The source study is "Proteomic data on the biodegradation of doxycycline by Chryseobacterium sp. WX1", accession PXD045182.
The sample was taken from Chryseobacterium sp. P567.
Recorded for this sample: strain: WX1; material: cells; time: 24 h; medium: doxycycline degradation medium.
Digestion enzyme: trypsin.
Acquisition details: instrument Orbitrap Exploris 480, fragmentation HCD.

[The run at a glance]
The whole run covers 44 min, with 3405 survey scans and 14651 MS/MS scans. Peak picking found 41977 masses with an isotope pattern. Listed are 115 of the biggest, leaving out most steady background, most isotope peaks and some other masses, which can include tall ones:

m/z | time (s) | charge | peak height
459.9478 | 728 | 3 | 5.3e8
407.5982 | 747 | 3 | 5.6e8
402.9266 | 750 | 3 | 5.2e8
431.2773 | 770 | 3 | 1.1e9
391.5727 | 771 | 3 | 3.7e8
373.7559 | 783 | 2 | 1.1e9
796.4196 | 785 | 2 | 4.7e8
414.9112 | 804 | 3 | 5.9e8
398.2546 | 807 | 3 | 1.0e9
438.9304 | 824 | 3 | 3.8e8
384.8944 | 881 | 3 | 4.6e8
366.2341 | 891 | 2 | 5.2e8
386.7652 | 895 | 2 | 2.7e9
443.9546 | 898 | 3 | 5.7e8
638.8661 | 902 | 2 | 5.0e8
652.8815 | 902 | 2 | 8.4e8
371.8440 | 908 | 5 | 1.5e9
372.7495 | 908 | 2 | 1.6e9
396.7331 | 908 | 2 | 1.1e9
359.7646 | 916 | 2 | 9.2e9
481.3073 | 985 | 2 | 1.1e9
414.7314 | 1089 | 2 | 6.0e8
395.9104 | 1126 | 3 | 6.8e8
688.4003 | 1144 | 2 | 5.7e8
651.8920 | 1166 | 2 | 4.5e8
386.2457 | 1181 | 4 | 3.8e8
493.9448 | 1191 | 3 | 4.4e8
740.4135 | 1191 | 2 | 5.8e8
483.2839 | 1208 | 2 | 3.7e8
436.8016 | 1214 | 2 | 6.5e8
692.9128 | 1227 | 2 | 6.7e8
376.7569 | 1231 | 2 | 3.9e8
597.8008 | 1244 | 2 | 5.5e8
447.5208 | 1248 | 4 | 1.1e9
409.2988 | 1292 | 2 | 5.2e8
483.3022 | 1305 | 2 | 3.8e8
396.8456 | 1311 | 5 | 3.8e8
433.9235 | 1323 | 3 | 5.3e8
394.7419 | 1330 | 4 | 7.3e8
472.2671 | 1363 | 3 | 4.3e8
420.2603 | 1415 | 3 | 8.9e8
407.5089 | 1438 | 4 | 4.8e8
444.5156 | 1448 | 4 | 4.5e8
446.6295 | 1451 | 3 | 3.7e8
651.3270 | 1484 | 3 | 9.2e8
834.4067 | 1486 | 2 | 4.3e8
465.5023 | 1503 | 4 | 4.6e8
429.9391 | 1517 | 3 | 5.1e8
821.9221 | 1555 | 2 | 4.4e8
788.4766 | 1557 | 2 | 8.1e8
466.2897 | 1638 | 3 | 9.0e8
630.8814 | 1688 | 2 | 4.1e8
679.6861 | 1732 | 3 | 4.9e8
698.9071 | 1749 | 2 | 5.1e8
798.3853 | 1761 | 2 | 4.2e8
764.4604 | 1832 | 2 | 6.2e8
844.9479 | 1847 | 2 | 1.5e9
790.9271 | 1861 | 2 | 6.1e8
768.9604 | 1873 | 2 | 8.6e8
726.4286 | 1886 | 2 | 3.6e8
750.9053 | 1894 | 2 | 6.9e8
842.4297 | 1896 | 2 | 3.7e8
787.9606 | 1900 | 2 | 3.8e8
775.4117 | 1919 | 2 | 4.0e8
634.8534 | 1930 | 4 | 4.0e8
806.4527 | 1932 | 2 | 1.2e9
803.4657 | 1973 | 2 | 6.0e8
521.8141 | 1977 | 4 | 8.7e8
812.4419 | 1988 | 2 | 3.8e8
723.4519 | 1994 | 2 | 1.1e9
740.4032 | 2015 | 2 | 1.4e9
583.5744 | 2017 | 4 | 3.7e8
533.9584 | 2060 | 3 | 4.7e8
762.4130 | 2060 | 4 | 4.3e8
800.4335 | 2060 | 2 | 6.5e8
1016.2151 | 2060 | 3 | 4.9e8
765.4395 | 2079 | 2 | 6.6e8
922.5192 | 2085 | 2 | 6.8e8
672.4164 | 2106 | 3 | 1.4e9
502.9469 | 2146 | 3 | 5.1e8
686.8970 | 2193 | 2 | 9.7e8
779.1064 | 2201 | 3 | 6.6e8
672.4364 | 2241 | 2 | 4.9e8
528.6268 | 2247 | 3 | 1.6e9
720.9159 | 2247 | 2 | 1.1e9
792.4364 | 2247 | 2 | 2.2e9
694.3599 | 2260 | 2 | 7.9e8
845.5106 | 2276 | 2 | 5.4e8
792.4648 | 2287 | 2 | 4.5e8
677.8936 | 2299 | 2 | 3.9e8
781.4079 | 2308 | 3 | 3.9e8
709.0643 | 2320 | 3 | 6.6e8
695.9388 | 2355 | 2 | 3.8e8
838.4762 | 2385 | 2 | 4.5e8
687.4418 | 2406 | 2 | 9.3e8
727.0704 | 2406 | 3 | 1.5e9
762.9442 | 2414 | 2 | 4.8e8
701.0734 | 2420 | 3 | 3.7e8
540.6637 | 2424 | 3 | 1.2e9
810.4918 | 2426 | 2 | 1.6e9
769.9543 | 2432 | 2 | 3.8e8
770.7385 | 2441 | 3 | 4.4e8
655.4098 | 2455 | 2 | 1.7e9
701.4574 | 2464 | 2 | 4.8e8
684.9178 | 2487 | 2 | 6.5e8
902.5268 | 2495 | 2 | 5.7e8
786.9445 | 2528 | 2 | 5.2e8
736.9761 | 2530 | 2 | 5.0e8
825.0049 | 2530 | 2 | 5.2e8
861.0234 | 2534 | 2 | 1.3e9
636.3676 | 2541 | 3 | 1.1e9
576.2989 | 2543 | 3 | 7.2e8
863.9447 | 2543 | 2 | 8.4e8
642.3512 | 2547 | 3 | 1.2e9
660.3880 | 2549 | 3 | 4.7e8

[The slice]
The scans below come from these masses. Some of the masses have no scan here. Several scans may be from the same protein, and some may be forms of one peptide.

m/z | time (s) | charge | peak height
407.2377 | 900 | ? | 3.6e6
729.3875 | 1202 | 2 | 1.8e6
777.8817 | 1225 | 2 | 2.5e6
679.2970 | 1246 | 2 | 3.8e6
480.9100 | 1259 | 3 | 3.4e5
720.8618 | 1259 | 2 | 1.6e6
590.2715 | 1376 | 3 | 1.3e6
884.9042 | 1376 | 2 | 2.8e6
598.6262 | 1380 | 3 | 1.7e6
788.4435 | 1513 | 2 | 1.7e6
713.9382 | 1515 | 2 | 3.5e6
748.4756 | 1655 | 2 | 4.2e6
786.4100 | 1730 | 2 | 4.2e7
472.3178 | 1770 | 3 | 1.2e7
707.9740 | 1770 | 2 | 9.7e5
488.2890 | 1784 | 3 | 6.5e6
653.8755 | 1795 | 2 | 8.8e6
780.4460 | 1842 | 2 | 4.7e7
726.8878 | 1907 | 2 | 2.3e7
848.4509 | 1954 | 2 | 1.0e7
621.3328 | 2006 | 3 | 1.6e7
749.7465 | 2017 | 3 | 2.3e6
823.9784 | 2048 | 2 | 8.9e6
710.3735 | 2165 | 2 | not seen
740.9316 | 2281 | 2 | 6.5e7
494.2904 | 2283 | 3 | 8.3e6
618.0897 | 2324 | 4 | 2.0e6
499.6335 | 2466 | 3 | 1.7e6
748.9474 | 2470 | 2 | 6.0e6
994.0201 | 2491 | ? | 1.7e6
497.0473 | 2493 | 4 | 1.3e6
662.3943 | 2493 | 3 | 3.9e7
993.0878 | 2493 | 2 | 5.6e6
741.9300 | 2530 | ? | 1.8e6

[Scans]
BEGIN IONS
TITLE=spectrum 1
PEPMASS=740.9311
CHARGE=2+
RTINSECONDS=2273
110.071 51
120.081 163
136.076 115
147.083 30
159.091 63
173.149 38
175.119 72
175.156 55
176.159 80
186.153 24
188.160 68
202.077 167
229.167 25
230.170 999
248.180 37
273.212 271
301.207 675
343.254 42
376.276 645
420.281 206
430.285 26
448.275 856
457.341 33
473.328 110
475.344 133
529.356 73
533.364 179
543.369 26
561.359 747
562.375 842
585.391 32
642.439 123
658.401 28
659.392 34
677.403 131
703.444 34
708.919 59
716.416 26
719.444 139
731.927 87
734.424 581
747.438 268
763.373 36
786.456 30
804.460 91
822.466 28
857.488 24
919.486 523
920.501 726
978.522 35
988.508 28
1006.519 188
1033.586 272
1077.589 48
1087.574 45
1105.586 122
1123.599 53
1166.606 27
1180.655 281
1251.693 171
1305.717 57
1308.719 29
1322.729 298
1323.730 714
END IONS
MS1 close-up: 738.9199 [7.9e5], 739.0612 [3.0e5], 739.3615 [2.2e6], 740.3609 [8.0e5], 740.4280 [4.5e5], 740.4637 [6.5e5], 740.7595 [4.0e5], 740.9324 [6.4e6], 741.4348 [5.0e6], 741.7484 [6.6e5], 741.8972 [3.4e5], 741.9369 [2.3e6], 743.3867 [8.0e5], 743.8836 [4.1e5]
Top hit: [TMT6plex]-AFLWGDSVK[TMT6plex] (almost certain)
Explained peaks: 376.276 is y1 | 475.344 is y2 | 562.375 is y3 | 677.403 is y4 | 734.424 is y5 | 920.501 is y6 | 1033.586 is y7 | 1180.655 is y8 | 301.207 is b1 | 448.275 is b2 | 561.359 is b3 | 747.438 is b4 | 804.460 is b5 | 919.486 is b6 | 1006.519 is b7 | 1105.586 is b8 | 659.392 is y4-H2O | 716.416 is y5-H2O | 786.456 is b5-H2O | 988.508 is b7-H2O | 1087.574 is b8-H2O | 273.212 is a1 | 420.281 is a2 | 533.364 is a3 | 719.444 is a4 | 978.522 is a7 | 1077.589 is a8 | 731.927 is p-H2O^2 | 120.081 is imm F | 159.091 is imm W | 230.170 is tag ion

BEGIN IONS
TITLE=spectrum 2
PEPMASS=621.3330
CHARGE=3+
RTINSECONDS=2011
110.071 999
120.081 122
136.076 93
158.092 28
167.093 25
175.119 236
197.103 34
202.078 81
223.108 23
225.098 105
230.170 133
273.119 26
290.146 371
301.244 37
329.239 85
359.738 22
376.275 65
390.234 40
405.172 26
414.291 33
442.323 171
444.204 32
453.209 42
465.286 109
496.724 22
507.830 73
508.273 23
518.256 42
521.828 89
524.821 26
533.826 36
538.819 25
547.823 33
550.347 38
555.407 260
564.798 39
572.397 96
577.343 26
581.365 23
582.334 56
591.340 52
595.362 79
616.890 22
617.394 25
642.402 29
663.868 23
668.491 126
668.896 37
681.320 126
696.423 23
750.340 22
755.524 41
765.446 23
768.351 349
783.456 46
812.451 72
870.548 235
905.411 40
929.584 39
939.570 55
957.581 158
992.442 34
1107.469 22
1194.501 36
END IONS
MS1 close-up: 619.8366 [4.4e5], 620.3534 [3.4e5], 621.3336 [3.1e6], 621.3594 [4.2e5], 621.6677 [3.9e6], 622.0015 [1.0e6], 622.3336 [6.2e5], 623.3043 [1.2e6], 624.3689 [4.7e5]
Top hit: [TMT6plex]-VLLLSDSHSYIDDR (almost certain)
Explained peaks: 175.119 is y1 | 290.146 is y2 | 405.172 is y3 | 518.256 is y4 | 681.320 is y5 | 768.351 is y6 | 905.411 is y7 | 453.209 is y7^2 | 992.442 is y8 | 496.724 is y8^2 | 1107.469 is y9 | 1194.501 is y10 | 329.239 is b1 | 442.323 is b2 | 555.407 is b3 | 668.491 is b4 | 755.524 is b5 | 870.548 is b6 | 957.581 is b7 | 547.823 is b8^2 | 591.340 is b9^2 | 158.092 is y1-NH3 | 273.119 is y2-NH3 | 750.340 is y6-H2O | 444.204 is y7-H2O^2 | 939.570 is b7-H2O | 538.819 is b8-H2O^2 | 582.334 is b9-H2O^2 | 663.868 is b10-H2O^2 | 301.244 is a1 | 929.584 is a7 | 197.103 is int SH-CO | 225.098 is int SH | 110.071 is imm H | 136.076 is imm Y | 230.170 is tag ion

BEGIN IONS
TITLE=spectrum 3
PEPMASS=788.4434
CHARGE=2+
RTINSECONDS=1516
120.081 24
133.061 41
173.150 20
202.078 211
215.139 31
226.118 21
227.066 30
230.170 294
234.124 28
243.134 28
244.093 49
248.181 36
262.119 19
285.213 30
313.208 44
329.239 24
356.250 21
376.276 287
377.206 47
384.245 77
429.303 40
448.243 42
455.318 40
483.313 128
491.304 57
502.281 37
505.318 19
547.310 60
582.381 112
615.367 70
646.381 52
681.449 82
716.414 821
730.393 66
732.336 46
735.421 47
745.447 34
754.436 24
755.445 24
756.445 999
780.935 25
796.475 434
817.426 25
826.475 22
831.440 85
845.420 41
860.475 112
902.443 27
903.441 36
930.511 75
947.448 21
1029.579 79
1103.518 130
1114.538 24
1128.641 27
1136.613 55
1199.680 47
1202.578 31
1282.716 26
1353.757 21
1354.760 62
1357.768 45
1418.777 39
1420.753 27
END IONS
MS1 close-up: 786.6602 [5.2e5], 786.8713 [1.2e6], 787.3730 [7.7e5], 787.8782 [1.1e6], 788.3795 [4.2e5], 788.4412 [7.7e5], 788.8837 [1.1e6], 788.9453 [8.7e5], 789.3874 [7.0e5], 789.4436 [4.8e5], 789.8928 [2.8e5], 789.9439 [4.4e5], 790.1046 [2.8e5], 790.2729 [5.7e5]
Top hit: [TMT6plex]-M[Oxidation]AVVVDPQDK[TMT6plex] (almost certain)
Explained peaks: 376.276 is y1 | 491.304 is y2 | 716.414 is y4 | 831.440 is y5 | 930.511 is y6 | 1029.579 is y7 | 1128.641 is y8 | 1199.680 is y9 | 377.206 is b1 | 448.243 is b2 | 547.310 is b3 | 646.381 is b4 | 745.447 is b5 | 860.475 is b6 | 384.245 is b2-CH4SO | 483.313 is b3-CH4SO | 582.381 is b4-CH4SO | 681.449 is b5-CH4SO | 796.475 is b6-CH4SO | 1136.613 is b9-CH4SO | 756.445 is p-CH4SO^2 | 230.170 is tag ion

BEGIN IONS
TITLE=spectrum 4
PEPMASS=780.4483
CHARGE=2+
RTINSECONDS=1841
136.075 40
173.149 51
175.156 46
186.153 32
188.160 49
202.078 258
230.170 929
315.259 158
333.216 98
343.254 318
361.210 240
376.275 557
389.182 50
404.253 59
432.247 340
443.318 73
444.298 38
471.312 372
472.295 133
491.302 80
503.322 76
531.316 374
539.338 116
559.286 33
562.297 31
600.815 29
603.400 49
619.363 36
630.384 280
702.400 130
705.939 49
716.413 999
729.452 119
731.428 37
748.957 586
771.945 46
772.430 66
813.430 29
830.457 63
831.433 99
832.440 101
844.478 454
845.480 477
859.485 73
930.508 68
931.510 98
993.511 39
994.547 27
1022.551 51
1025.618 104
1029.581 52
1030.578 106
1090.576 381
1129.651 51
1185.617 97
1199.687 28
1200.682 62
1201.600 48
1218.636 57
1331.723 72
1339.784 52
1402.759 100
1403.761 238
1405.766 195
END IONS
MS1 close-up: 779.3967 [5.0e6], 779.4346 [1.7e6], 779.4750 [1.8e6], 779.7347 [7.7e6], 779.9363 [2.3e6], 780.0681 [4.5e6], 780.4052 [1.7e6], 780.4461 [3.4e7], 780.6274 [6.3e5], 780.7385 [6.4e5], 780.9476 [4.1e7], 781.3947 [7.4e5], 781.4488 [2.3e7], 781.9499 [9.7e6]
Relative to scan 3, the neutral mass is about 15.99 Da lighter. Shared peaks include scan 3's y1, y2, y4, y5, y6, y7 and y9. Moved by the same mass: that scan's b1 to 361.210, b2 to 432.247, b3 to 531.316, b4 to 630.384, b5 to 729.452.
Top hit: [TMT6plex]-MAVVVDPQDK[TMT6plex] (almost certain)
Explained peaks: 376.275 is y1 | 491.302 is y2 | 619.363 is y3 | 716.413 is y4 | 831.433 is y5 | 930.508 is y6 | 1029.581 is y7 | 1199.687 is y9 | 361.210 is b1 | 432.247 is b2 | 531.316 is b3 | 630.384 is b4 | 729.452 is b5 | 844.478 is b6 | 813.430 is y5-H2O | 333.216 is a1 | 404.253 is a2 | 503.322 is a3 | 230.170 is tag ion | 832.440 is y5 M+1 | 845.480 is b6 M+1

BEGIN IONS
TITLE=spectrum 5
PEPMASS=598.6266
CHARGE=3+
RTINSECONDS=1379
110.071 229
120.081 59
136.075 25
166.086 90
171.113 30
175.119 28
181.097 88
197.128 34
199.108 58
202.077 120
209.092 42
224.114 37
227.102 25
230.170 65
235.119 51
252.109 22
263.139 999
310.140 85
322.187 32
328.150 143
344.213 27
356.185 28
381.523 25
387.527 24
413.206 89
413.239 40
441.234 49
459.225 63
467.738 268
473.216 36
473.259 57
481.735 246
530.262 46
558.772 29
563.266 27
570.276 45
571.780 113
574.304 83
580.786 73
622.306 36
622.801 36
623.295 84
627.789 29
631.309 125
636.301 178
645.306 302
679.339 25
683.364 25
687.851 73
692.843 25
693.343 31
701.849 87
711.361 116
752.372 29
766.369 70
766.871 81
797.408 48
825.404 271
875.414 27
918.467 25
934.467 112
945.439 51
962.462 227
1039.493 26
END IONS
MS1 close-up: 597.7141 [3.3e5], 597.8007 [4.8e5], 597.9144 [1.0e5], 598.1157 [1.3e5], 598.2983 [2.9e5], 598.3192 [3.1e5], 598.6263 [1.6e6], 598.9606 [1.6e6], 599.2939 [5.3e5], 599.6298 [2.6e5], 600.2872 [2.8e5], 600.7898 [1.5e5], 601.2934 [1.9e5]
Top hit: [TMT6plex]-NETHNHPTEIEPF (almost certain)
Explained peaks: 166.086 is y1 | 263.139 is y2 | 344.213 is b1 | 473.259 is b2 | 574.304 is b3 | 711.361 is b4 | 356.185 is b4^2 | 825.404 is b5 | 413.206 is b5^2 | 962.462 is b6 | 481.735 is b6^2 | 530.262 is b7^2 | 580.786 is b8^2 | 645.306 is b9^2 | 701.849 is b10^2 | 766.369 is b11^2 | 945.439 is b6-NH3 | 571.780 is b8-H2O^2 | 636.301 is b9-H2O^2 | 692.843 is b10-H2O^2 | 683.364 is a4 | 797.408 is a5 | 934.467 is a6 | 171.113 is int PT-CO | 181.097 is int PT-H2O | 199.108 is int PT | 209.092 is int EP-H2O | 224.114 is int HN-CO | 227.102 is int EP | 235.119 is int HP | 252.109 is int HN | 310.140 is int PTE-H2O | 328.150 is int PTE | 441.234 is int PTEI | 570.276 is int PTEIE | 110.071 is imm H | 120.081 is imm F | 230.170 is tag ion | 693.343 is b10-H2O^2 M+1 | 766.871 is b11^2 M+1

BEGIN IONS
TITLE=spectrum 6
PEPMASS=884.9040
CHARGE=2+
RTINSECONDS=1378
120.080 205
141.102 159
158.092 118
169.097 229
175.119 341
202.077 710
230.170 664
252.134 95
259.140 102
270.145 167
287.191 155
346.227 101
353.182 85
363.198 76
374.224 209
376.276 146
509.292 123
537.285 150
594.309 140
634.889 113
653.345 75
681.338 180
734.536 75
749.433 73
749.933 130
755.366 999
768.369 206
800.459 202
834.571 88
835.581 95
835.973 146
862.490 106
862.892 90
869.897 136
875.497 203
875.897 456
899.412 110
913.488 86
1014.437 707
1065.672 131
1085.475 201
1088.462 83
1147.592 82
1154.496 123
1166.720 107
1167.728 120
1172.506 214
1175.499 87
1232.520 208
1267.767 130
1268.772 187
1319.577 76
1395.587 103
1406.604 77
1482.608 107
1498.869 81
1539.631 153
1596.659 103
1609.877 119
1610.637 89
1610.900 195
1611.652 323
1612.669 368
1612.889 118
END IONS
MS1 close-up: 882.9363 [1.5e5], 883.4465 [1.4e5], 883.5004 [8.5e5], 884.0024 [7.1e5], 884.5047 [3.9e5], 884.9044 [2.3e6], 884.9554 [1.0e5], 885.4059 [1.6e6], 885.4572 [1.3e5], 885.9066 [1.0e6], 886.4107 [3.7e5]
Top hit: [TMT6plex]-GSYGSSMDASFSSTR (almost certain)
Explained peaks: 175.119 is y1 | 363.198 is y3 | 755.366 is y7 | 1088.462 is y10 | 1175.499 is y11 | 1232.520 is y12 | 1395.587 is y13 | 1482.608 is y14 | 287.191 is b1 | 374.224 is b2 | 537.285 is b3 | 594.309 is b4 | 681.338 is b5 | 768.369 is b6 | 899.412 is b7 | 1014.437 is b8 | 1085.475 is b9 | 1172.506 is b10 | 1319.577 is b11 | 1406.604 is b12 | 158.092 is y1-NH3 | 259.140 is y2-NH3 | 1154.496 is b10-H2O | 346.227 is a2 | 509.292 is a3 | 653.345 is a5 | 875.897 is p-H2O^2 | 120.080 is imm F | 230.170 is tag ion

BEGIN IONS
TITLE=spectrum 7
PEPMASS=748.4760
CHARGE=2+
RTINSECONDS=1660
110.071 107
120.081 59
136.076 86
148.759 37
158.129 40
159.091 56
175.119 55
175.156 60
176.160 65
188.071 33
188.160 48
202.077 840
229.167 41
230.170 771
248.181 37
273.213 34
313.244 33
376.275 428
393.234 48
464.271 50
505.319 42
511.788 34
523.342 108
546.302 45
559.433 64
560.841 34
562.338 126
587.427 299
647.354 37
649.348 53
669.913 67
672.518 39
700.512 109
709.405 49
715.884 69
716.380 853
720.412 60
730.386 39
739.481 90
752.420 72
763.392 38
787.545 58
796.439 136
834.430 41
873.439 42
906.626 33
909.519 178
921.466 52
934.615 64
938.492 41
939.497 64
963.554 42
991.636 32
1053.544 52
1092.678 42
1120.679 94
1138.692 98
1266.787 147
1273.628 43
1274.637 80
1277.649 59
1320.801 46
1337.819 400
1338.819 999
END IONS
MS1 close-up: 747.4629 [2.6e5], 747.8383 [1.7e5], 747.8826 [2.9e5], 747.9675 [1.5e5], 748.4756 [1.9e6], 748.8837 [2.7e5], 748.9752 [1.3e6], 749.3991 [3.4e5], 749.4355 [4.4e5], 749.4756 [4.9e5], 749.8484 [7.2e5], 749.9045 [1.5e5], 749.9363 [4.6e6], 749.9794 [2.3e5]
Top hit: [TMT6plex]-K[TMT6plex]ISFGEK[TMT6plex] (almost certain)
Explained peaks: 376.275 is y1 | 505.319 is y2 | 562.338 is y3 | 709.405 is y4 | 796.439 is y5 | 909.519 is y6 | 587.427 is b1 | 700.512 is b2 | 787.545 is b3 | 934.615 is b4 | 991.636 is b5 | 1120.679 is b6 | 560.841 is b6^2 | 559.433 is a1 | 672.518 is a2 | 1092.678 is a6 | 120.081 is imm F | 230.170 is tag ion

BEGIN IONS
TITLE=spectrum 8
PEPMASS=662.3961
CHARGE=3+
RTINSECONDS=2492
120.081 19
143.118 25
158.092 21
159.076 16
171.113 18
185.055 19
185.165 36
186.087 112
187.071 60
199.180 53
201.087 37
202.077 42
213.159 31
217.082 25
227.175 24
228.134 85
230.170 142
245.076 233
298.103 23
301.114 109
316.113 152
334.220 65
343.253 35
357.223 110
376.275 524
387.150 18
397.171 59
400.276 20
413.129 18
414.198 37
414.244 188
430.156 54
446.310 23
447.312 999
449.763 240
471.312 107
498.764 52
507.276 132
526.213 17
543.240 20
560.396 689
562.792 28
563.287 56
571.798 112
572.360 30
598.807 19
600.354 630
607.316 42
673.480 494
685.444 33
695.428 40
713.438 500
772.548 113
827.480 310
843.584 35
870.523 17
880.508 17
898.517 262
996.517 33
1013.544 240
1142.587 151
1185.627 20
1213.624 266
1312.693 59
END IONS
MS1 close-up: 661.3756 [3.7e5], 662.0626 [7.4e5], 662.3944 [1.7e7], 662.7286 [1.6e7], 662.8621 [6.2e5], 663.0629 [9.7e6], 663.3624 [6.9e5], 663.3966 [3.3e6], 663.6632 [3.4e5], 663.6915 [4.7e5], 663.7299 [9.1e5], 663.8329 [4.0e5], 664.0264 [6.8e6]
Top hit: [TMT6plex]-LGAEINADEAVLLAK[TMT6plex] (almost certain)
Explained peaks: 376.275 is y1 | 447.312 is y2 | 560.396 is y3 | 673.480 is y4 | 772.548 is y5 | 843.584 is y6 | 343.253 is b1 | 400.276 is b2 | 471.312 is b3 | 600.354 is b4 | 713.438 is b5 | 827.480 is b6 | 898.517 is b7 | 1013.544 is b8 | 1142.587 is b9 | 1213.624 is b10 | 1312.693 is b11 | 695.428 is b5-H2O | 880.508 is b7-H2O | 996.517 is b8-NH3 | 572.360 is a4 | 685.444 is a5 | 870.523 is a7 | 1185.627 is a10 | 143.118 is int AV-CO | 158.092 is int NA-CO | 159.076 is int AD-CO | 171.113 is int AV | 185.165 is int VL-CO | 186.087 is int NA | 187.071 is int AD | 199.180 is int LL-CO | 201.087 is int AE | 213.159 is int VL | 217.082 is int DE-CO | 227.175 is int LL | 228.134 is int IN | 245.076 is int DE | 298.103 is int ADE-H2O | 301.114 is int NAD | 316.113 is int ADE | 387.150 is int ADEA | 414.198 is int INAD | 430.156 is int NADE | 230.170 is tag ion

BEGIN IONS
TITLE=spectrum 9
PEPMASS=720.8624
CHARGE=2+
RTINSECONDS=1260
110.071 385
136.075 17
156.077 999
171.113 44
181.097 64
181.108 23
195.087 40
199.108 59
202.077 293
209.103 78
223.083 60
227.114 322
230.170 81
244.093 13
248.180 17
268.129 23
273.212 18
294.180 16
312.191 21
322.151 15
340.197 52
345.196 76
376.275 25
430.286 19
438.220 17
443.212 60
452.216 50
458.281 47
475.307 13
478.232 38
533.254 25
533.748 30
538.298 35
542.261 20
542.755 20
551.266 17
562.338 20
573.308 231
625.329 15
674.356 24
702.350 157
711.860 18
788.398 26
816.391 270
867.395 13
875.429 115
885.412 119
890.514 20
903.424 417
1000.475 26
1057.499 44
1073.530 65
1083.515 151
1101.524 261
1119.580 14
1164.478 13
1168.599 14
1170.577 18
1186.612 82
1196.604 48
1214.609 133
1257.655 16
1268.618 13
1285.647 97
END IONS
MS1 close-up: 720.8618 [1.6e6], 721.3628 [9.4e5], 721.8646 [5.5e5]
Top hit: [TMT6plex]-DLDENSPTLAH (almost certain)
Explained peaks: 156.077 is y1 | 227.114 is y2 | 340.197 is y3 | 538.298 is y5 | 625.329 is y6 | 345.196 is b1 | 458.281 is b2 | 573.308 is b3 | 702.350 is b4 | 816.391 is b5 | 903.424 is b6 | 1000.475 is b7 | 1101.524 is b8 | 1214.609 is b9 | 1285.647 is b10 | 209.103 is y2-H2O | 885.412 is b6-H2O | 1083.515 is b8-H2O | 1196.604 is b9-H2O | 1268.618 is b10-NH3 | 430.286 is a2 | 674.356 is a4 | 788.398 is a5 | 875.429 is a6 | 1073.530 is a8 | 1186.612 is a9 | 1257.655 is a10 | 711.860 is p-H2O^2 | 171.113 is int PT-CO | 181.097 is int PT-H2O | 199.108 is int PT | 244.093 is int EN | 294.180 is int PTL-H2O | 312.191 is int PTL | 110.071 is imm H | 230.170 is tag ion

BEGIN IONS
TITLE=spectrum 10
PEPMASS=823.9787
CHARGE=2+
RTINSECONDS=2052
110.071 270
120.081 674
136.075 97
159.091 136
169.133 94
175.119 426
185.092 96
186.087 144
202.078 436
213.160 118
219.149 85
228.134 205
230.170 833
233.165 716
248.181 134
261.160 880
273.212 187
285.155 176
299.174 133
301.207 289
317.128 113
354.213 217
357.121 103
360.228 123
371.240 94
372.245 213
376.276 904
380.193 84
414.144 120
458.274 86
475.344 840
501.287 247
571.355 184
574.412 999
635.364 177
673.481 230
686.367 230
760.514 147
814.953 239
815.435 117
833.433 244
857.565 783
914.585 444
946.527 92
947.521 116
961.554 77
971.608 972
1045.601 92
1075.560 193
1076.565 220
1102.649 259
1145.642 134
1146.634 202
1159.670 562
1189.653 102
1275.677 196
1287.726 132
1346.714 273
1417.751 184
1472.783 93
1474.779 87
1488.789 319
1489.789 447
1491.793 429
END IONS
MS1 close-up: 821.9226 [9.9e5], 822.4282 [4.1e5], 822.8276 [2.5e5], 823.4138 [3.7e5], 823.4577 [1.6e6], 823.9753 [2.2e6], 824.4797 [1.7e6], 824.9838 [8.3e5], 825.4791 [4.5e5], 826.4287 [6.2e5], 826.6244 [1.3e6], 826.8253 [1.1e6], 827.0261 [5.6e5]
Top hit: LFVQGMGGPSVVVK[TMT6plex] (almost certain)
Explained peaks: 376.276 is y1 | 475.344 is y2 | 574.412 is y3 | 673.481 is y4 | 760.514 is y5 | 857.565 is y6 | 914.585 is y7 | 971.608 is y8 | 1102.649 is y9 | 1159.670 is y10 | 1287.726 is y11 | 261.160 is b2 | 360.228 is b3 | 635.364 is y11-H2O^2 | 233.165 is a2 | 185.092 is int PS | 186.087 is int QG | 228.134 is int VQ | 285.155 is int VQG | 317.128 is int QGM | 120.081 is imm F | 230.170 is tag ion

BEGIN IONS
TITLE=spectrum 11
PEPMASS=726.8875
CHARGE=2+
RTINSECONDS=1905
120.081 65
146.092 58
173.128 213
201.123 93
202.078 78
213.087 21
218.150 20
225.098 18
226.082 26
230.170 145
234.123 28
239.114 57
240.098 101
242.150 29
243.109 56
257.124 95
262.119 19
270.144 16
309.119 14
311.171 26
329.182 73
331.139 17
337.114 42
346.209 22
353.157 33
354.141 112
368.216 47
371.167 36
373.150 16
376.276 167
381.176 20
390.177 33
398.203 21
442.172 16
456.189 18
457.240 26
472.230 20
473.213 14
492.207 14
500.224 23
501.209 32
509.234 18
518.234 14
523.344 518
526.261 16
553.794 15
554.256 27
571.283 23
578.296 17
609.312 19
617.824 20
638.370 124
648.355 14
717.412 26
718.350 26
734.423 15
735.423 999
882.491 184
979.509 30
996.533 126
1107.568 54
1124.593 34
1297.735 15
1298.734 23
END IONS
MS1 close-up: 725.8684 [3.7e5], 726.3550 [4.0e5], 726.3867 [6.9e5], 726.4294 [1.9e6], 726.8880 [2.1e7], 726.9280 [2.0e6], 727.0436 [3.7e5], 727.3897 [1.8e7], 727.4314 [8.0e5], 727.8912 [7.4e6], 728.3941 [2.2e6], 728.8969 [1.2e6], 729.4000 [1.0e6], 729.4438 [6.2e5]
Top hit: SLQQNFPDFK[TMT6plex] (almost certain)
Explained peaks: 376.276 is y1 | 523.344 is y2 | 638.370 is y3 | 735.423 is y4 | 882.491 is y5 | 996.533 is y6 | 1124.593 is y7 | 201.123 is b2 | 329.182 is b3 | 457.240 is b4 | 571.283 is b5 | 718.350 is b6 | 717.412 is y4-H2O | 979.509 is y6-NH3 | 1107.568 is y7-NH3 | 553.794 is y7-H2O^2 | 617.824 is y8-H2O^2 | 311.171 is b3-H2O | 554.256 is b5-NH3 | 173.128 is a2 | 213.087 is int PD | 234.123 is int NF-CO | 242.150 is int LQ | 243.109 is int QN | 257.124 is int QQ | 262.119 is int NF | 371.167 is int QQN | 390.177 is int QNF | 518.234 is int QQNF | 120.081 is imm F | 230.170 is tag ion

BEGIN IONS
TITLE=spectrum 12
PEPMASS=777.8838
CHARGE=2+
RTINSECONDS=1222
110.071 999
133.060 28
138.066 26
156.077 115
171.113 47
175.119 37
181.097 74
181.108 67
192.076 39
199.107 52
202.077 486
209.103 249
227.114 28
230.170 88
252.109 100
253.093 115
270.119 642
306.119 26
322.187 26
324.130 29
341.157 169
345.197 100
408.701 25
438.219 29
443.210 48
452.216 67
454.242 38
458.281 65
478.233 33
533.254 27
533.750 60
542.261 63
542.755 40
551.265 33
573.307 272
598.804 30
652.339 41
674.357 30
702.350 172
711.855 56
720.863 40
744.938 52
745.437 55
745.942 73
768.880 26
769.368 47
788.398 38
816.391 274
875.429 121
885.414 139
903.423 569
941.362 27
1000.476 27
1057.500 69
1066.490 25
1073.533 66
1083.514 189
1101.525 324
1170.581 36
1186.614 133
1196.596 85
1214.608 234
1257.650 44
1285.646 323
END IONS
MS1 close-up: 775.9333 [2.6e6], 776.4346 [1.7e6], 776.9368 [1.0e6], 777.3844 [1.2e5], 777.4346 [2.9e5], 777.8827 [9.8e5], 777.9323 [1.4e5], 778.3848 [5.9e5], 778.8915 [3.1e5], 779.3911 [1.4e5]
Against scan 9, this peptide measures about 114.04 Da heavier. Recurring here: that scan's b3, b4, b5, b6, b7, b8, b9 and b10. Shifted by that mass: that scan's y1 to 270.119 (y2 here), y2 to 341.157 (y3 here), y3 to 454.242 (y4 here), y5 to 652.339 (y6 here).
Top hit: [TMT6plex]-DLDENSPTLAHN (almost certain)
Explained peaks: 133.060 is y1 | 270.119 is y2 | 341.157 is y3 | 454.242 is y4 | 652.339 is y6 | 345.197 is b1 | 458.281 is b2 | 573.307 is b3 | 702.350 is b4 | 816.391 is b5 | 903.423 is b6 | 1000.476 is b7 | 1101.525 is b8 | 1214.608 is b9 | 1285.646 is b10 | 711.855 is b11^2 | 252.109 is y2-H2O | 253.093 is y2-NH3 | 324.130 is y3-NH3 | 885.414 is b6-H2O | 1083.514 is b8-H2O | 1196.596 is b9-H2O | 674.357 is a4 | 788.398 is a5 | 875.429 is a6 | 1073.533 is a8 | 1186.614 is a9 | 1257.650 is a10 | 768.880 is p-H2O^2 | 769.368 is p-NH3^2 | 171.113 is int PT-CO | 181.097 is int PT-H2O | 181.108 is int AH-CO | 199.107 is int PT | 209.103 is int AH | 322.187 is int LAH | 110.071 is imm H | 230.170 is tag ion

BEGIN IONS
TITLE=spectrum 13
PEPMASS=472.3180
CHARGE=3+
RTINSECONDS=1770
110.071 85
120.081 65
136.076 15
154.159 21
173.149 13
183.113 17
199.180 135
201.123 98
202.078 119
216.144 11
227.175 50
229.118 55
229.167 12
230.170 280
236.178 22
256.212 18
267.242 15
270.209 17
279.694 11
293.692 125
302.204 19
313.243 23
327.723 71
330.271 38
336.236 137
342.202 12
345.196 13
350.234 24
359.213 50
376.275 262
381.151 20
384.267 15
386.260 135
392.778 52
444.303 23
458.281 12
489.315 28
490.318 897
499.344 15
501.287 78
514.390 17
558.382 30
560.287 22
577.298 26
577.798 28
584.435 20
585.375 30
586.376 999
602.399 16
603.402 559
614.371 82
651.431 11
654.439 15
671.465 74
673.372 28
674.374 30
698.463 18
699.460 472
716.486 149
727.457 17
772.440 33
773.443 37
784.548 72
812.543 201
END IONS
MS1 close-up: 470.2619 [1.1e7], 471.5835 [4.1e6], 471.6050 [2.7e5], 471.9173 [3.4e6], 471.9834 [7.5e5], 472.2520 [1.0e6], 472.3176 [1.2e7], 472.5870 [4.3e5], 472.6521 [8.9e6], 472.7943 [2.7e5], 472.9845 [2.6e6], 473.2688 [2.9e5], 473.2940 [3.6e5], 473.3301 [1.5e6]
Top hit: IK[TMT6plex]DLLINK[TMT6plex] (almost certain)
Explained peaks: 376.275 is y1 | 490.318 is y2 | 603.402 is y3 | 302.204 is y3^2 | 716.486 is y4 | 651.431 is y7^2 | 236.178 is b2^2 | 586.376 is b3 | 293.692 is b3^2 | 699.460 is b4 | 350.234 is b4^2 | 812.543 is b5 | 227.175 is b2-H2O^2 | 558.382 is a3 | 671.465 is a4 | 784.548 is a5 | 201.123 is int DL-CO | 229.118 is int DL | 342.202 is int DLL | 230.170 is tag ion

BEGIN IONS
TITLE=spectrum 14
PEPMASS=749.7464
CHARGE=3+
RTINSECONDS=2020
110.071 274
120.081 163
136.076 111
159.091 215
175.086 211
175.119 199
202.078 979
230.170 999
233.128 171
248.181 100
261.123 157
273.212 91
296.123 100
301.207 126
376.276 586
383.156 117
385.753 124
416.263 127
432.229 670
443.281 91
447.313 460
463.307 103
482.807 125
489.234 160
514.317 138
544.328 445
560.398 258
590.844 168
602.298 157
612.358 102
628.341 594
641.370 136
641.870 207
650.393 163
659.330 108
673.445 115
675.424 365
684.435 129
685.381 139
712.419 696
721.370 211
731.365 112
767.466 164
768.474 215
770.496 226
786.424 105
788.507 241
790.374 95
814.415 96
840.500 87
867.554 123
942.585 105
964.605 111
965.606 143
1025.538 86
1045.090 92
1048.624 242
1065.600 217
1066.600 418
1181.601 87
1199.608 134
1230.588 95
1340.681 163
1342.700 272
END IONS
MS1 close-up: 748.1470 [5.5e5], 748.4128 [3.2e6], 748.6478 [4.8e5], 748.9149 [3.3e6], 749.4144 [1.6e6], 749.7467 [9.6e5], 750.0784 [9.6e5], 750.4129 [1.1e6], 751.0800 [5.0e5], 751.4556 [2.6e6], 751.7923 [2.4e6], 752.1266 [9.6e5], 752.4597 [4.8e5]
Top hit: [TMT6plex]-VSQPAPSESSPYLDIAK[TMT6plex] (almost certain)
Explained peaks: 376.276 is y1 | 447.313 is y2 | 560.398 is y3 | 675.424 is y4 | 788.507 is y5 | 1048.624 is y7 | 544.328 is b3 | 712.419 is b5 | 1025.538 is b8 | 1199.608 is b10 | 770.496 is y5-H2O | 385.753 is y5-H2O^2 | 1181.601 is b10-H2O | 489.234 is int PYLD | 136.076 is imm Y | 230.170 is tag ion

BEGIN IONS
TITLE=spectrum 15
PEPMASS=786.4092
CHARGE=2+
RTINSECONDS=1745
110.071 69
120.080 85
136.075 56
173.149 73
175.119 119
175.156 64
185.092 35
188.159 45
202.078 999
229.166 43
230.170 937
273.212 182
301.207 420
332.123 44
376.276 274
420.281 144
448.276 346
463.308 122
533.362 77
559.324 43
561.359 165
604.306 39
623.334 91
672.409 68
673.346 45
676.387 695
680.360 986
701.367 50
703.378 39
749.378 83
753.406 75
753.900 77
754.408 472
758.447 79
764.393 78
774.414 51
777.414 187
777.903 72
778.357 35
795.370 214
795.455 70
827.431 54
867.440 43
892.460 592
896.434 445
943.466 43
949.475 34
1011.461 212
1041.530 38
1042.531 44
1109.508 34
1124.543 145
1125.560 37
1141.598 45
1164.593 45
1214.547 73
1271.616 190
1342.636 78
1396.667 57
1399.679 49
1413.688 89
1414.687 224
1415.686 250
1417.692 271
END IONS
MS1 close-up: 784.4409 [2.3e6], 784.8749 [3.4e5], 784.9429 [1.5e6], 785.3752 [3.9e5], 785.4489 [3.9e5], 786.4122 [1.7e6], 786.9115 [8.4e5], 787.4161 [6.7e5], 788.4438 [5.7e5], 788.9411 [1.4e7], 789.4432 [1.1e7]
Top hit: [TMT6plex]-AFLDTN[Deamidated]GC[Carbamidomethyl]SK[TMT6plex] (almost certain)
Explained peaks: 376.276 is y1 | 463.308 is y2 | 623.334 is y3 | 680.360 is y4 | 896.434 is y6 | 1011.461 is y7 | 1124.543 is y8 | 1271.616 is y9 | 301.207 is b1 | 448.276 is b2 | 561.359 is b3 | 676.387 is b4 | 892.460 is b6 | 949.475 is b7 | 1109.508 is b8 | 778.357 is y5-NH3 | 273.212 is a1 | 420.281 is a2 | 533.362 is a3 | 777.903 is p-NH3^2 | 120.080 is imm F | 230.170 is tag ion

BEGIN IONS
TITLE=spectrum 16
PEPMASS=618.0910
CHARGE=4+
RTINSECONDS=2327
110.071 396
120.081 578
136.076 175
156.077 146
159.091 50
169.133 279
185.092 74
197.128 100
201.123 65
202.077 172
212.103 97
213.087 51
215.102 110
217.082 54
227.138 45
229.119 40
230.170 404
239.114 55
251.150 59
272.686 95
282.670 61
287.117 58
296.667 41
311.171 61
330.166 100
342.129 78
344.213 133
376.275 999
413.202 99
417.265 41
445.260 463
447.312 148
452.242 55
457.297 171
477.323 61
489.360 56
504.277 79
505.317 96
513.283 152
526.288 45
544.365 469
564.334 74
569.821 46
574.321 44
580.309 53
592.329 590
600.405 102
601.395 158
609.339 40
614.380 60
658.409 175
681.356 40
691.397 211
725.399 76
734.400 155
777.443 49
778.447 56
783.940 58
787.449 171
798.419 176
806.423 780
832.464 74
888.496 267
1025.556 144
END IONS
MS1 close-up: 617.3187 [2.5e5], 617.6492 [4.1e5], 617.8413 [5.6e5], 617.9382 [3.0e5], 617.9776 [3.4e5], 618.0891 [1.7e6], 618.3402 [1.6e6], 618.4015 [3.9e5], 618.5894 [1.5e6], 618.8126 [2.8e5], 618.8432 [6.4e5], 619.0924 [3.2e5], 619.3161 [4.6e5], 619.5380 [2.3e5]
Top hit: [TMT6plex]-NTFVDPVTDILHTENPAK[TMT6plex] (almost certain)
Explained peaks: 376.275 is y1 | 447.312 is y2 | 544.365 is y3 | 272.686 is y3^2 | 658.409 is y4 | 787.449 is y5 | 888.496 is y6 | 1025.556 is y7 | 513.283 is y7^2 | 569.821 is y8^2 | 734.400 is y11^2 | 783.940 is y12^2 | 832.464 is y13^2 | 344.213 is b1 | 445.260 is b2 | 592.329 is b3 | 691.397 is b4 | 806.423 is b5 | 504.277 is y7-H2O^2 | 725.399 is y11-H2O^2 | 574.321 is b3-H2O | 417.265 is a2 | 564.334 is a3 | 169.133 is int PV-CO | 185.092 is int DP-CO | 197.128 is int PV | 201.123 is int VT | 212.103 is int NP | 213.087 is int DP | 215.102 is int VD | 217.082 is int TD | 229.119 is int DI | 239.114 is int HT | 251.150 is int LH | 330.166 is int TDI | 413.202 is int DPVT | 526.288 is int PVTDI | 110.071 is imm H | 120.081 is imm F | 230.170 is tag ion

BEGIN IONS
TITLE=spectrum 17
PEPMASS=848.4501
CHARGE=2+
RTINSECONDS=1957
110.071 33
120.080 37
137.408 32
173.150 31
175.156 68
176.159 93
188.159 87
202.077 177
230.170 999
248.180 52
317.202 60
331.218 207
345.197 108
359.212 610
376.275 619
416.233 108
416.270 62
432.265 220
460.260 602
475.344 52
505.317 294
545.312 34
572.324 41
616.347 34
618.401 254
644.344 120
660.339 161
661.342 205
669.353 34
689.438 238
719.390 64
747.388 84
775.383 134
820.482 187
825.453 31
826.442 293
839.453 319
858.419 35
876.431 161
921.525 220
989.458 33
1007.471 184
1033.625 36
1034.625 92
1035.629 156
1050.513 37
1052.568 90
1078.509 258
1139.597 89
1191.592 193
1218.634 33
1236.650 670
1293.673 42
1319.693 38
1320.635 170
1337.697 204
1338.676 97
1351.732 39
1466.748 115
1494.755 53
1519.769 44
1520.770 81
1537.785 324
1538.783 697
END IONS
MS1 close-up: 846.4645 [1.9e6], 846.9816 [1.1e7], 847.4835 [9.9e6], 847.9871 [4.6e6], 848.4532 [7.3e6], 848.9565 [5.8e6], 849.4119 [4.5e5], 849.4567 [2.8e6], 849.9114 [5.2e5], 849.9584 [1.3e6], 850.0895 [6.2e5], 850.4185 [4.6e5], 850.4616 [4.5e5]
Top hit: [TMT6plex]-ETPSMTMALEK[TMT6plex] (highly likely)
Explained peaks: 376.275 is y1 | 505.317 is y2 | 618.401 is y3 | 689.438 is y4 | 820.482 is y5 | 921.525 is y6 | 1052.568 is y7 | 1139.597 is y8 | 1236.650 is y9 | 1337.697 is y10 | 669.353 is y10^2 | 359.212 is b1 | 460.260 is b2 | 644.344 is b4 | 775.383 is b5 | 876.431 is b6 | 1007.471 is b7 | 1078.509 is b8 | 1191.592 is b9 | 1320.635 is b10 | 1218.634 is y9-H2O | 1319.693 is y10-H2O | 858.419 is b6-H2O | 989.458 is b7-H2O | 331.218 is a1 | 432.265 is a2 | 616.347 is a4 | 747.388 is a5 | 1050.513 is a8 | 839.453 is p-H2O^2 | 230.170 is tag ion

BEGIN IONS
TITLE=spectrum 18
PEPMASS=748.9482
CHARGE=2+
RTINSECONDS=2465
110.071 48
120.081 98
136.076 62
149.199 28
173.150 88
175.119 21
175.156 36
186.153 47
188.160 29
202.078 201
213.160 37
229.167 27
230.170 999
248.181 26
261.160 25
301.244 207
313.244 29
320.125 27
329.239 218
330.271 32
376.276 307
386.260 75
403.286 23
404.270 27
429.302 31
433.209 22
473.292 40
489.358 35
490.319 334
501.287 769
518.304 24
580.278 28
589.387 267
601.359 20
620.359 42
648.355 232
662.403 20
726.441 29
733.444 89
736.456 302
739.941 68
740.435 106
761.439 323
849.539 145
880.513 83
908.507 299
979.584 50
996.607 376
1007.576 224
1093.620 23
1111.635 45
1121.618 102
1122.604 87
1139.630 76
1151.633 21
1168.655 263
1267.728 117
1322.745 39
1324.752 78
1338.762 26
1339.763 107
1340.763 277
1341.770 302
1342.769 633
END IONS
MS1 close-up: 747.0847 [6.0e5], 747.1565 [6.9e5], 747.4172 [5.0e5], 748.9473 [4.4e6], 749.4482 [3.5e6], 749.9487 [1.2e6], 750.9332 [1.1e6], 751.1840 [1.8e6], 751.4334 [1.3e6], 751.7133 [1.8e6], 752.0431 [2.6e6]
Top hit: [TMT6plex]-VGDFLFVNK[TMT6plex] (almost certain)
Explained peaks: 376.276 is y1 | 490.319 is y2 | 589.387 is y3 | 736.456 is y4 | 849.539 is y5 | 996.607 is y6 | 1111.635 is y7 | 1168.655 is y8 | 329.239 is b1 | 386.260 is b2 | 501.287 is b3 | 648.355 is b4 | 761.439 is b5 | 908.507 is b6 | 1007.576 is b7 | 1121.618 is b8 | 979.584 is y6-NH3 | 1093.620 is y7-H2O | 1151.633 is y8-NH3 | 301.244 is a1 | 473.292 is a3 | 620.359 is a4 | 733.444 is a5 | 880.513 is a6 | 739.941 is p-H2O^2 | 740.435 is p-NH3^2 | 261.160 is int FL | 320.125 is int GDF | 433.209 is int GDFL | 120.081 is imm F | 230.170 is tag ion

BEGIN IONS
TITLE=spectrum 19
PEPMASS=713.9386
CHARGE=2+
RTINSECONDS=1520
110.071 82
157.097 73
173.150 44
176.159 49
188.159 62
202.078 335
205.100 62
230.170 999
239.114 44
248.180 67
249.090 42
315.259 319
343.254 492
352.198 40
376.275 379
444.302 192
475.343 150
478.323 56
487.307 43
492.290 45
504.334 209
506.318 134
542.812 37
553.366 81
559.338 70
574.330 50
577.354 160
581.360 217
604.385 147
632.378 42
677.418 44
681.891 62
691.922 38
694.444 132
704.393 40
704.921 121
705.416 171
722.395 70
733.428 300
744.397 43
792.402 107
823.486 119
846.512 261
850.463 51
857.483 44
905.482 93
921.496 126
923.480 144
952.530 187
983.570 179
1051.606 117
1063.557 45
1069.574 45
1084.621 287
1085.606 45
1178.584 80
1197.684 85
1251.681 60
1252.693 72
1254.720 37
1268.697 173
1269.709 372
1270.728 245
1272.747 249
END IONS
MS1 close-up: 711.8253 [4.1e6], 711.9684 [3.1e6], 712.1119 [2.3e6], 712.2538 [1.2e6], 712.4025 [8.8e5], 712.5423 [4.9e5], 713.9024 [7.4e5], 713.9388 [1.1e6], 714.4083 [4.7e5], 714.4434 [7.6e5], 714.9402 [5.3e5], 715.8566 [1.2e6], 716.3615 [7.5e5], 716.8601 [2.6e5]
Top hit: [TMT6plex]-ITHLEEVK[TMT6plex] (almost certain)
Explained peaks: 376.275 is y1 | 475.343 is y2 | 604.385 is y3 | 733.428 is y4 | 846.512 is y5 | 983.570 is y6 | 492.290 is y6^2 | 1084.621 is y7 | 542.812 is y7^2 | 343.254 is b1 | 444.302 is b2 | 581.360 is b3 | 694.444 is b4 | 823.486 is b5 | 952.530 is b6 | 1051.606 is b7 | 315.259 is a1 | 553.366 is a3 | 239.114 is int TH | 352.198 is int THL | 110.071 is imm H | 230.170 is tag ion

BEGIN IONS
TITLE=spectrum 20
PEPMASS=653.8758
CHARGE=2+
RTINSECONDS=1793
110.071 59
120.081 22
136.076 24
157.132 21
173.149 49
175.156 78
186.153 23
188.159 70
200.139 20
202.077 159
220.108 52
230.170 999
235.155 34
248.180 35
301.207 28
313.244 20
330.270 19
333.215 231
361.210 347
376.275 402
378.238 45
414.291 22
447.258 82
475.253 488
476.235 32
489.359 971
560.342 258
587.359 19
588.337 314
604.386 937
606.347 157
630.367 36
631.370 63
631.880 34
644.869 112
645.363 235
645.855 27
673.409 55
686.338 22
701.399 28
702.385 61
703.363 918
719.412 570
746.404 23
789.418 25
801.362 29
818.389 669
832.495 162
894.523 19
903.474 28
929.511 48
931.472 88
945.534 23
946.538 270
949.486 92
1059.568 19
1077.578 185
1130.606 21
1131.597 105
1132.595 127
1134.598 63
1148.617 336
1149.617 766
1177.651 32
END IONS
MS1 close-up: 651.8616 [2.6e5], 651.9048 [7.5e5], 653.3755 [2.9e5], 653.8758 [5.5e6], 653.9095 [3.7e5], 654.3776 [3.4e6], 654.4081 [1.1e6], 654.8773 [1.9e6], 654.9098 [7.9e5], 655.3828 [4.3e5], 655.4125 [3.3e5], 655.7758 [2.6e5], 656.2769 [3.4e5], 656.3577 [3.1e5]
Top hit: [TMT6plex]-MNIDDLK[TMT6plex] (almost certain)
Explained peaks: 376.275 is y1 | 489.359 is y2 | 604.386 is y3 | 719.412 is y4 | 832.495 is y5 | 946.538 is y6 | 361.210 is b1 | 475.253 is b2 | 588.337 is b3 | 703.363 is b4 | 818.389 is b5 | 931.472 is b6 | 587.359 is y3-NH3 | 701.399 is y4-H2O | 702.385 is y4-NH3 | 929.511 is y6-NH3 | 686.338 is b4-NH3 | 801.362 is b5-NH3 | 333.215 is a1 | 447.258 is a2 | 560.342 is a3 | 903.474 is a6 | 644.869 is p-H2O^2 | 645.363 is p-NH3^2 | 230.170 is tag ion

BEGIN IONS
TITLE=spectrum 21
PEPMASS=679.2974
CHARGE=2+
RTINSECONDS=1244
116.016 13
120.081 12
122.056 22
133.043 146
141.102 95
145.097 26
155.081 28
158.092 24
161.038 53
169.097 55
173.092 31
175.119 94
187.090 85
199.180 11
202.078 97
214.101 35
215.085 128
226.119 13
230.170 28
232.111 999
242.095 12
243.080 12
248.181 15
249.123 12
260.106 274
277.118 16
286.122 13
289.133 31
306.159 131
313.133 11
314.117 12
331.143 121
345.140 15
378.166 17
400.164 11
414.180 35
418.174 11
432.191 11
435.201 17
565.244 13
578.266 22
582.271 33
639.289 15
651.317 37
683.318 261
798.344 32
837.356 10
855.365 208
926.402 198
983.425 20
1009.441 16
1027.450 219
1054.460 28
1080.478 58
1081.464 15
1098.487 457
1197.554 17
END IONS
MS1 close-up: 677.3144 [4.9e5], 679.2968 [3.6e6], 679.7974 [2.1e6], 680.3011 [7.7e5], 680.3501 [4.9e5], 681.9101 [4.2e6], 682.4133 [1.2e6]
Top hit: C[Carbamidomethyl]VATAGDTFEMR (almost certain)
Explained peaks: 175.119 is y1 | 306.159 is y2 | 435.201 is y3 | 582.271 is y4 | 683.318 is y5 | 798.344 is y6 | 855.365 is y7 | 926.402 is y8 | 1027.450 is y9 | 1098.487 is y10 | 1197.554 is y11 | 260.106 is b2 | 331.143 is b3 | 432.191 is b4 | 158.092 is y1-NH3 | 289.133 is y2-NH3 | 418.174 is y3-NH3 | 565.244 is y4-NH3 | 837.356 is y7-H2O | 1009.441 is y9-H2O | 1080.478 is y10-H2O | 1081.464 is y10-NH3 | 242.095 is b2-H2O | 313.133 is b3-H2O | 414.180 is b4-H2O | 133.043 is a1 | 232.111 is a2 | 145.097 is int AT-CO | 155.081 is int AT-H2O | 173.092 is int AT | 249.123 is int TF | 277.118 is int FE | 345.140 is int TAGD | 378.166 is int TFE | 120.081 is imm F

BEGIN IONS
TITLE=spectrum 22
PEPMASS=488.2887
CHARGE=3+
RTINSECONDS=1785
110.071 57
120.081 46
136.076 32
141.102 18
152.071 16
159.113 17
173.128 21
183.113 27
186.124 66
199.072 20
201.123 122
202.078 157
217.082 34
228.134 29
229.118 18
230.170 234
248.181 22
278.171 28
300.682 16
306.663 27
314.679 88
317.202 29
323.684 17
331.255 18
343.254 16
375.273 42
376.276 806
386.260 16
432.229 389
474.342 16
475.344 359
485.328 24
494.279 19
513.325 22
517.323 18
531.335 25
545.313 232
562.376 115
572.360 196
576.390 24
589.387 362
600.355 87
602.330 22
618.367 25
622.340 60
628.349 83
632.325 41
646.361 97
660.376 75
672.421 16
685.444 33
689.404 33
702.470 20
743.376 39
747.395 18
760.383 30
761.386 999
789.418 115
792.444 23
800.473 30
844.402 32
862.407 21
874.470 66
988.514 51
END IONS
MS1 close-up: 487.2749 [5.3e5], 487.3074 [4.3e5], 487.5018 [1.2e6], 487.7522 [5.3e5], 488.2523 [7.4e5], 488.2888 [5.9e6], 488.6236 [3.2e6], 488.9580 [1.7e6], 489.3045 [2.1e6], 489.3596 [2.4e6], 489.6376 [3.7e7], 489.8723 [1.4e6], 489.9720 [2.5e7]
Top hit: [TMT6plex]-SDLTDINVK[TMT6plex] (almost certain)
Explained peaks: 376.276 is y1 | 475.344 is y2 | 589.387 is y3 | 702.470 is y4 | 317.202 is b1 | 432.229 is b2 | 545.313 is b3 | 646.361 is b4 | 761.386 is b5 | 874.470 is b6 | 988.514 is b7 | 572.360 is y3-NH3 | 685.444 is y4-NH3 | 800.473 is y5-NH3 | 628.349 is b4-H2O | 743.376 is b5-H2O | 517.323 is a3 | 618.367 is a4 | 199.072 is int TD-H2O | 201.123 is int DL-CO | 217.082 is int TD | 228.134 is int IN | 229.118 is int DL | 230.170 is tag ion

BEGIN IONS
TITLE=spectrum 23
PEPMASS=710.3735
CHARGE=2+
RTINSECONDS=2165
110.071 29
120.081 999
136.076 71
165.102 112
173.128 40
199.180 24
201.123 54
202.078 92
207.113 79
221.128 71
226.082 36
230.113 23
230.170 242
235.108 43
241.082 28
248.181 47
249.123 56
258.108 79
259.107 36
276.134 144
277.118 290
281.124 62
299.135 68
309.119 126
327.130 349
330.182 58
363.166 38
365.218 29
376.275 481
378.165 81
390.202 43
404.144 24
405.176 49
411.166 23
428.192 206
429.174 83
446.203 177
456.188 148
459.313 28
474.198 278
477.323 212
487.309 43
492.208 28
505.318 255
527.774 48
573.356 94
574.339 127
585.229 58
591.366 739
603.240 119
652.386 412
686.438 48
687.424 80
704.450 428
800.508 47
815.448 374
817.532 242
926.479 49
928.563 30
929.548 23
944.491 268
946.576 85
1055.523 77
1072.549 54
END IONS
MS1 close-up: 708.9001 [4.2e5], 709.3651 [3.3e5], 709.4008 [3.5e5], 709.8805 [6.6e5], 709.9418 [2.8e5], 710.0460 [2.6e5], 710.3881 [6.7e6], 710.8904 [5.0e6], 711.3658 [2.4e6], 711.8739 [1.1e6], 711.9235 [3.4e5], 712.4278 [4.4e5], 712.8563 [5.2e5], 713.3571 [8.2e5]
Top hit: LSFQEYFEK[TMT6plex] (almost certain)
Explained peaks: 376.275 is y1 | 505.318 is y2 | 652.386 is y3 | 815.448 is y4 | 944.491 is y5 | 1072.549 is y6 | 201.123 is b2 | 487.309 is y2-H2O | 926.479 is y5-H2O | 1055.523 is y6-NH3 | 527.774 is y6-H2O^2 | 330.182 is b3-H2O | 173.128 is a2 | 363.166 is int SFQ | 405.176 is int FQE | 492.208 is int SFQE | 120.081 is imm F | 136.076 is imm Y | 230.170 is tag ion

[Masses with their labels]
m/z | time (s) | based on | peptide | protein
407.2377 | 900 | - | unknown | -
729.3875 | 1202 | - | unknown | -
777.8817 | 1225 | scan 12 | [TMT6plex]-DLDENSPTLAHN | Phosphoribosylformylglycinamidine synthase (A0A411DIW3)
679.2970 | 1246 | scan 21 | C[Carbamidomethyl]VATAGDTFEMR | lepB
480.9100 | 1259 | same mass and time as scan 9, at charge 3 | [TMT6plex]-DLDENSPTLAH | Phosphoribosylformylglycinamidine synthase (A0A411DIW3)
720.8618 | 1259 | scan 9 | [TMT6plex]-DLDENSPTLAH | Phosphoribosylformylglycinamidine synthase (A0A411DIW3)
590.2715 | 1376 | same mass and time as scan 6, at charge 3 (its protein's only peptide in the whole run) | [TMT6plex]-GSYGSSMDASFSSTR | Proline-specific endopeptidase (A0A0N0ZY24) (rests on one peptide)
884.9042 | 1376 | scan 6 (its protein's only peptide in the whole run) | [TMT6plex]-GSYGSSMDASFSSTR | Proline-specific endopeptidase (A0A0N0ZY24) (rests on one peptide)
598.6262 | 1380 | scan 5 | [TMT6plex]-NETHNHPTEIEPF | Phosphoribosylformylglycinamidine synthase (A0A411DIW3)
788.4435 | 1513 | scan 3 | [TMT6plex]-M[Oxidation]AVVVDPQDK[TMT6plex] | Phosphoribosylformylglycinamidine synthase (A0A411DIW3)
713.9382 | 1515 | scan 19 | [TMT6plex]-ITHLEEVK[TMT6plex] | Phosphoribosylformylglycinamidine synthase (A0A411DIW3)
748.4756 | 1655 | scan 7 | [TMT6plex]-K[TMT6plex]ISFGEK[TMT6plex] | Uroporphyrinogen-III synthase (A0A411DUC1)
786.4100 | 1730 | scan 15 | [TMT6plex]-AFLDTN[Deamidated]GC[Carbamidomethyl]SK[TMT6plex] | Phosphoribosylformylglycinamidine synthase (A0A411DIW3)
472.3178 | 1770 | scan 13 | IK[TMT6plex]DLLINK[TMT6plex] | Phosphoribosylformylglycinamidine synthase (A0A411DIW3)
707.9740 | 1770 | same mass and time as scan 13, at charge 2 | IK[TMT6plex]DLLINK[TMT6plex] | Phosphoribosylformylglycinamidine synthase (A0A411DIW3)
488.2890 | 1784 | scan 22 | [TMT6plex]-SDLTDINVK[TMT6plex] | Uroporphyrinogen-III synthase (A0A411DUC1)
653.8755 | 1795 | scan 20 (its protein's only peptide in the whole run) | [TMT6plex]-MNIDDLK[TMT6plex] | DUF2975 domain-containing protein (A0ABM8K3Q9) (rests on one peptide)
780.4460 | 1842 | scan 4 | [TMT6plex]-MAVVVDPQDK[TMT6plex] | Phosphoribosylformylglycinamidine synthase (A0A411DIW3)
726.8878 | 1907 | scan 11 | SLQQNFPDFK[TMT6plex] | Uroporphyrinogen-III synthase (A0A411DUC1)
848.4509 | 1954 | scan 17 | [TMT6plex]-ETPSMTMALEK[TMT6plex] | Uroporphyrinogen-III synthase (A0A411DUC1)
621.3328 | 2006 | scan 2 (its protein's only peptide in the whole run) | [TMT6plex]-VLLLSDSHSYIDDR | Phosphoesterase (A0A411DPH2) (rests on one peptide)
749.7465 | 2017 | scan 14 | [TMT6plex]-VSQPAPSESSPYLDIAK[TMT6plex] | Uroporphyrinogen-III synthase (A0A411DUC1)
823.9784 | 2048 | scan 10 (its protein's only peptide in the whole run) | LFVQGMGGPSVVVK[TMT6plex] | DUF4270 family protein (A0A411DQ15) (rests on one peptide)
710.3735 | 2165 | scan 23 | LSFQEYFEK[TMT6plex] | Phosphoribosylformylglycinamidine synthase (A0A411DIW3)
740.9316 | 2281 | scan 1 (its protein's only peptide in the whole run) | [TMT6plex]-AFLWGDSVK[TMT6plex] | Aminodeoxychorismate lyase (A0A411DJZ4) (rests on one peptide)
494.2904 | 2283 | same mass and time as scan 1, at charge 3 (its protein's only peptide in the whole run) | [TMT6plex]-AFLWGDSVK[TMT6plex] | Aminodeoxychorismate lyase (A0A411DJZ4) (rests on one peptide)
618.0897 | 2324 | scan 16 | [TMT6plex]-NTFVDPVTDILHTENPAK[TMT6plex] | Phosphoribosylformylglycinamidine synthase (A0A411DIW3)
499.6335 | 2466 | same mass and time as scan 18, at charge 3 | [TMT6plex]-VGDFLFVNK[TMT6plex] | lepB
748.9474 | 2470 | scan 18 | [TMT6plex]-VGDFLFVNK[TMT6plex] | lepB
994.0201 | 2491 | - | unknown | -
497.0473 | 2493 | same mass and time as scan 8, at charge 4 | [TMT6plex]-LGAEINADEAVLLAK[TMT6plex] | Phosphoribosylformylglycinamidine synthase (A0A411DIW3)
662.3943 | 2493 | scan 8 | [TMT6plex]-LGAEINADEAVLLAK[TMT6plex] | Phosphoribosylformylglycinamidine synthase (A0A411DIW3)
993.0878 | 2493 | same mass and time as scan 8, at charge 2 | [TMT6plex]-LGAEINADEAVLLAK[TMT6plex] | Phosphoribosylformylglycinamidine synthase (A0A411DIW3)
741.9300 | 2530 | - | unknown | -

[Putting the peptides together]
- Scans 3, 4, 5, 8, 9, 12, 13, 15, 16, 19 and 23: 10 peptides of Phosphoribosylformylglycinamidine synthase (EU348_03130, A0A411DIW3, Chryseobacterium indologenes). These scans cover residues 58-75, 129-136, 313-325, 543-552, 593-602, 608-615, 728-736, 868-882 and 1092-1103 of its 1231 residues.
- Scans 7, 11, 14, 17 and 22: 5 peptides of Uroporphyrinogen-III synthase (EU348_17745, A0A411DUC1, Chryseobacterium indologenes). These scans cover residues 8-24, 108-114, 165-173, 188-197 and 229-239 of its 246 residues.
- Scans 18 and 21: 2 peptides of Signal peptidase I (lepB, A0A411DQV7, Chryseobacterium indologenes). These scans cover residues 169-177 and 260-271 of its 548 residues.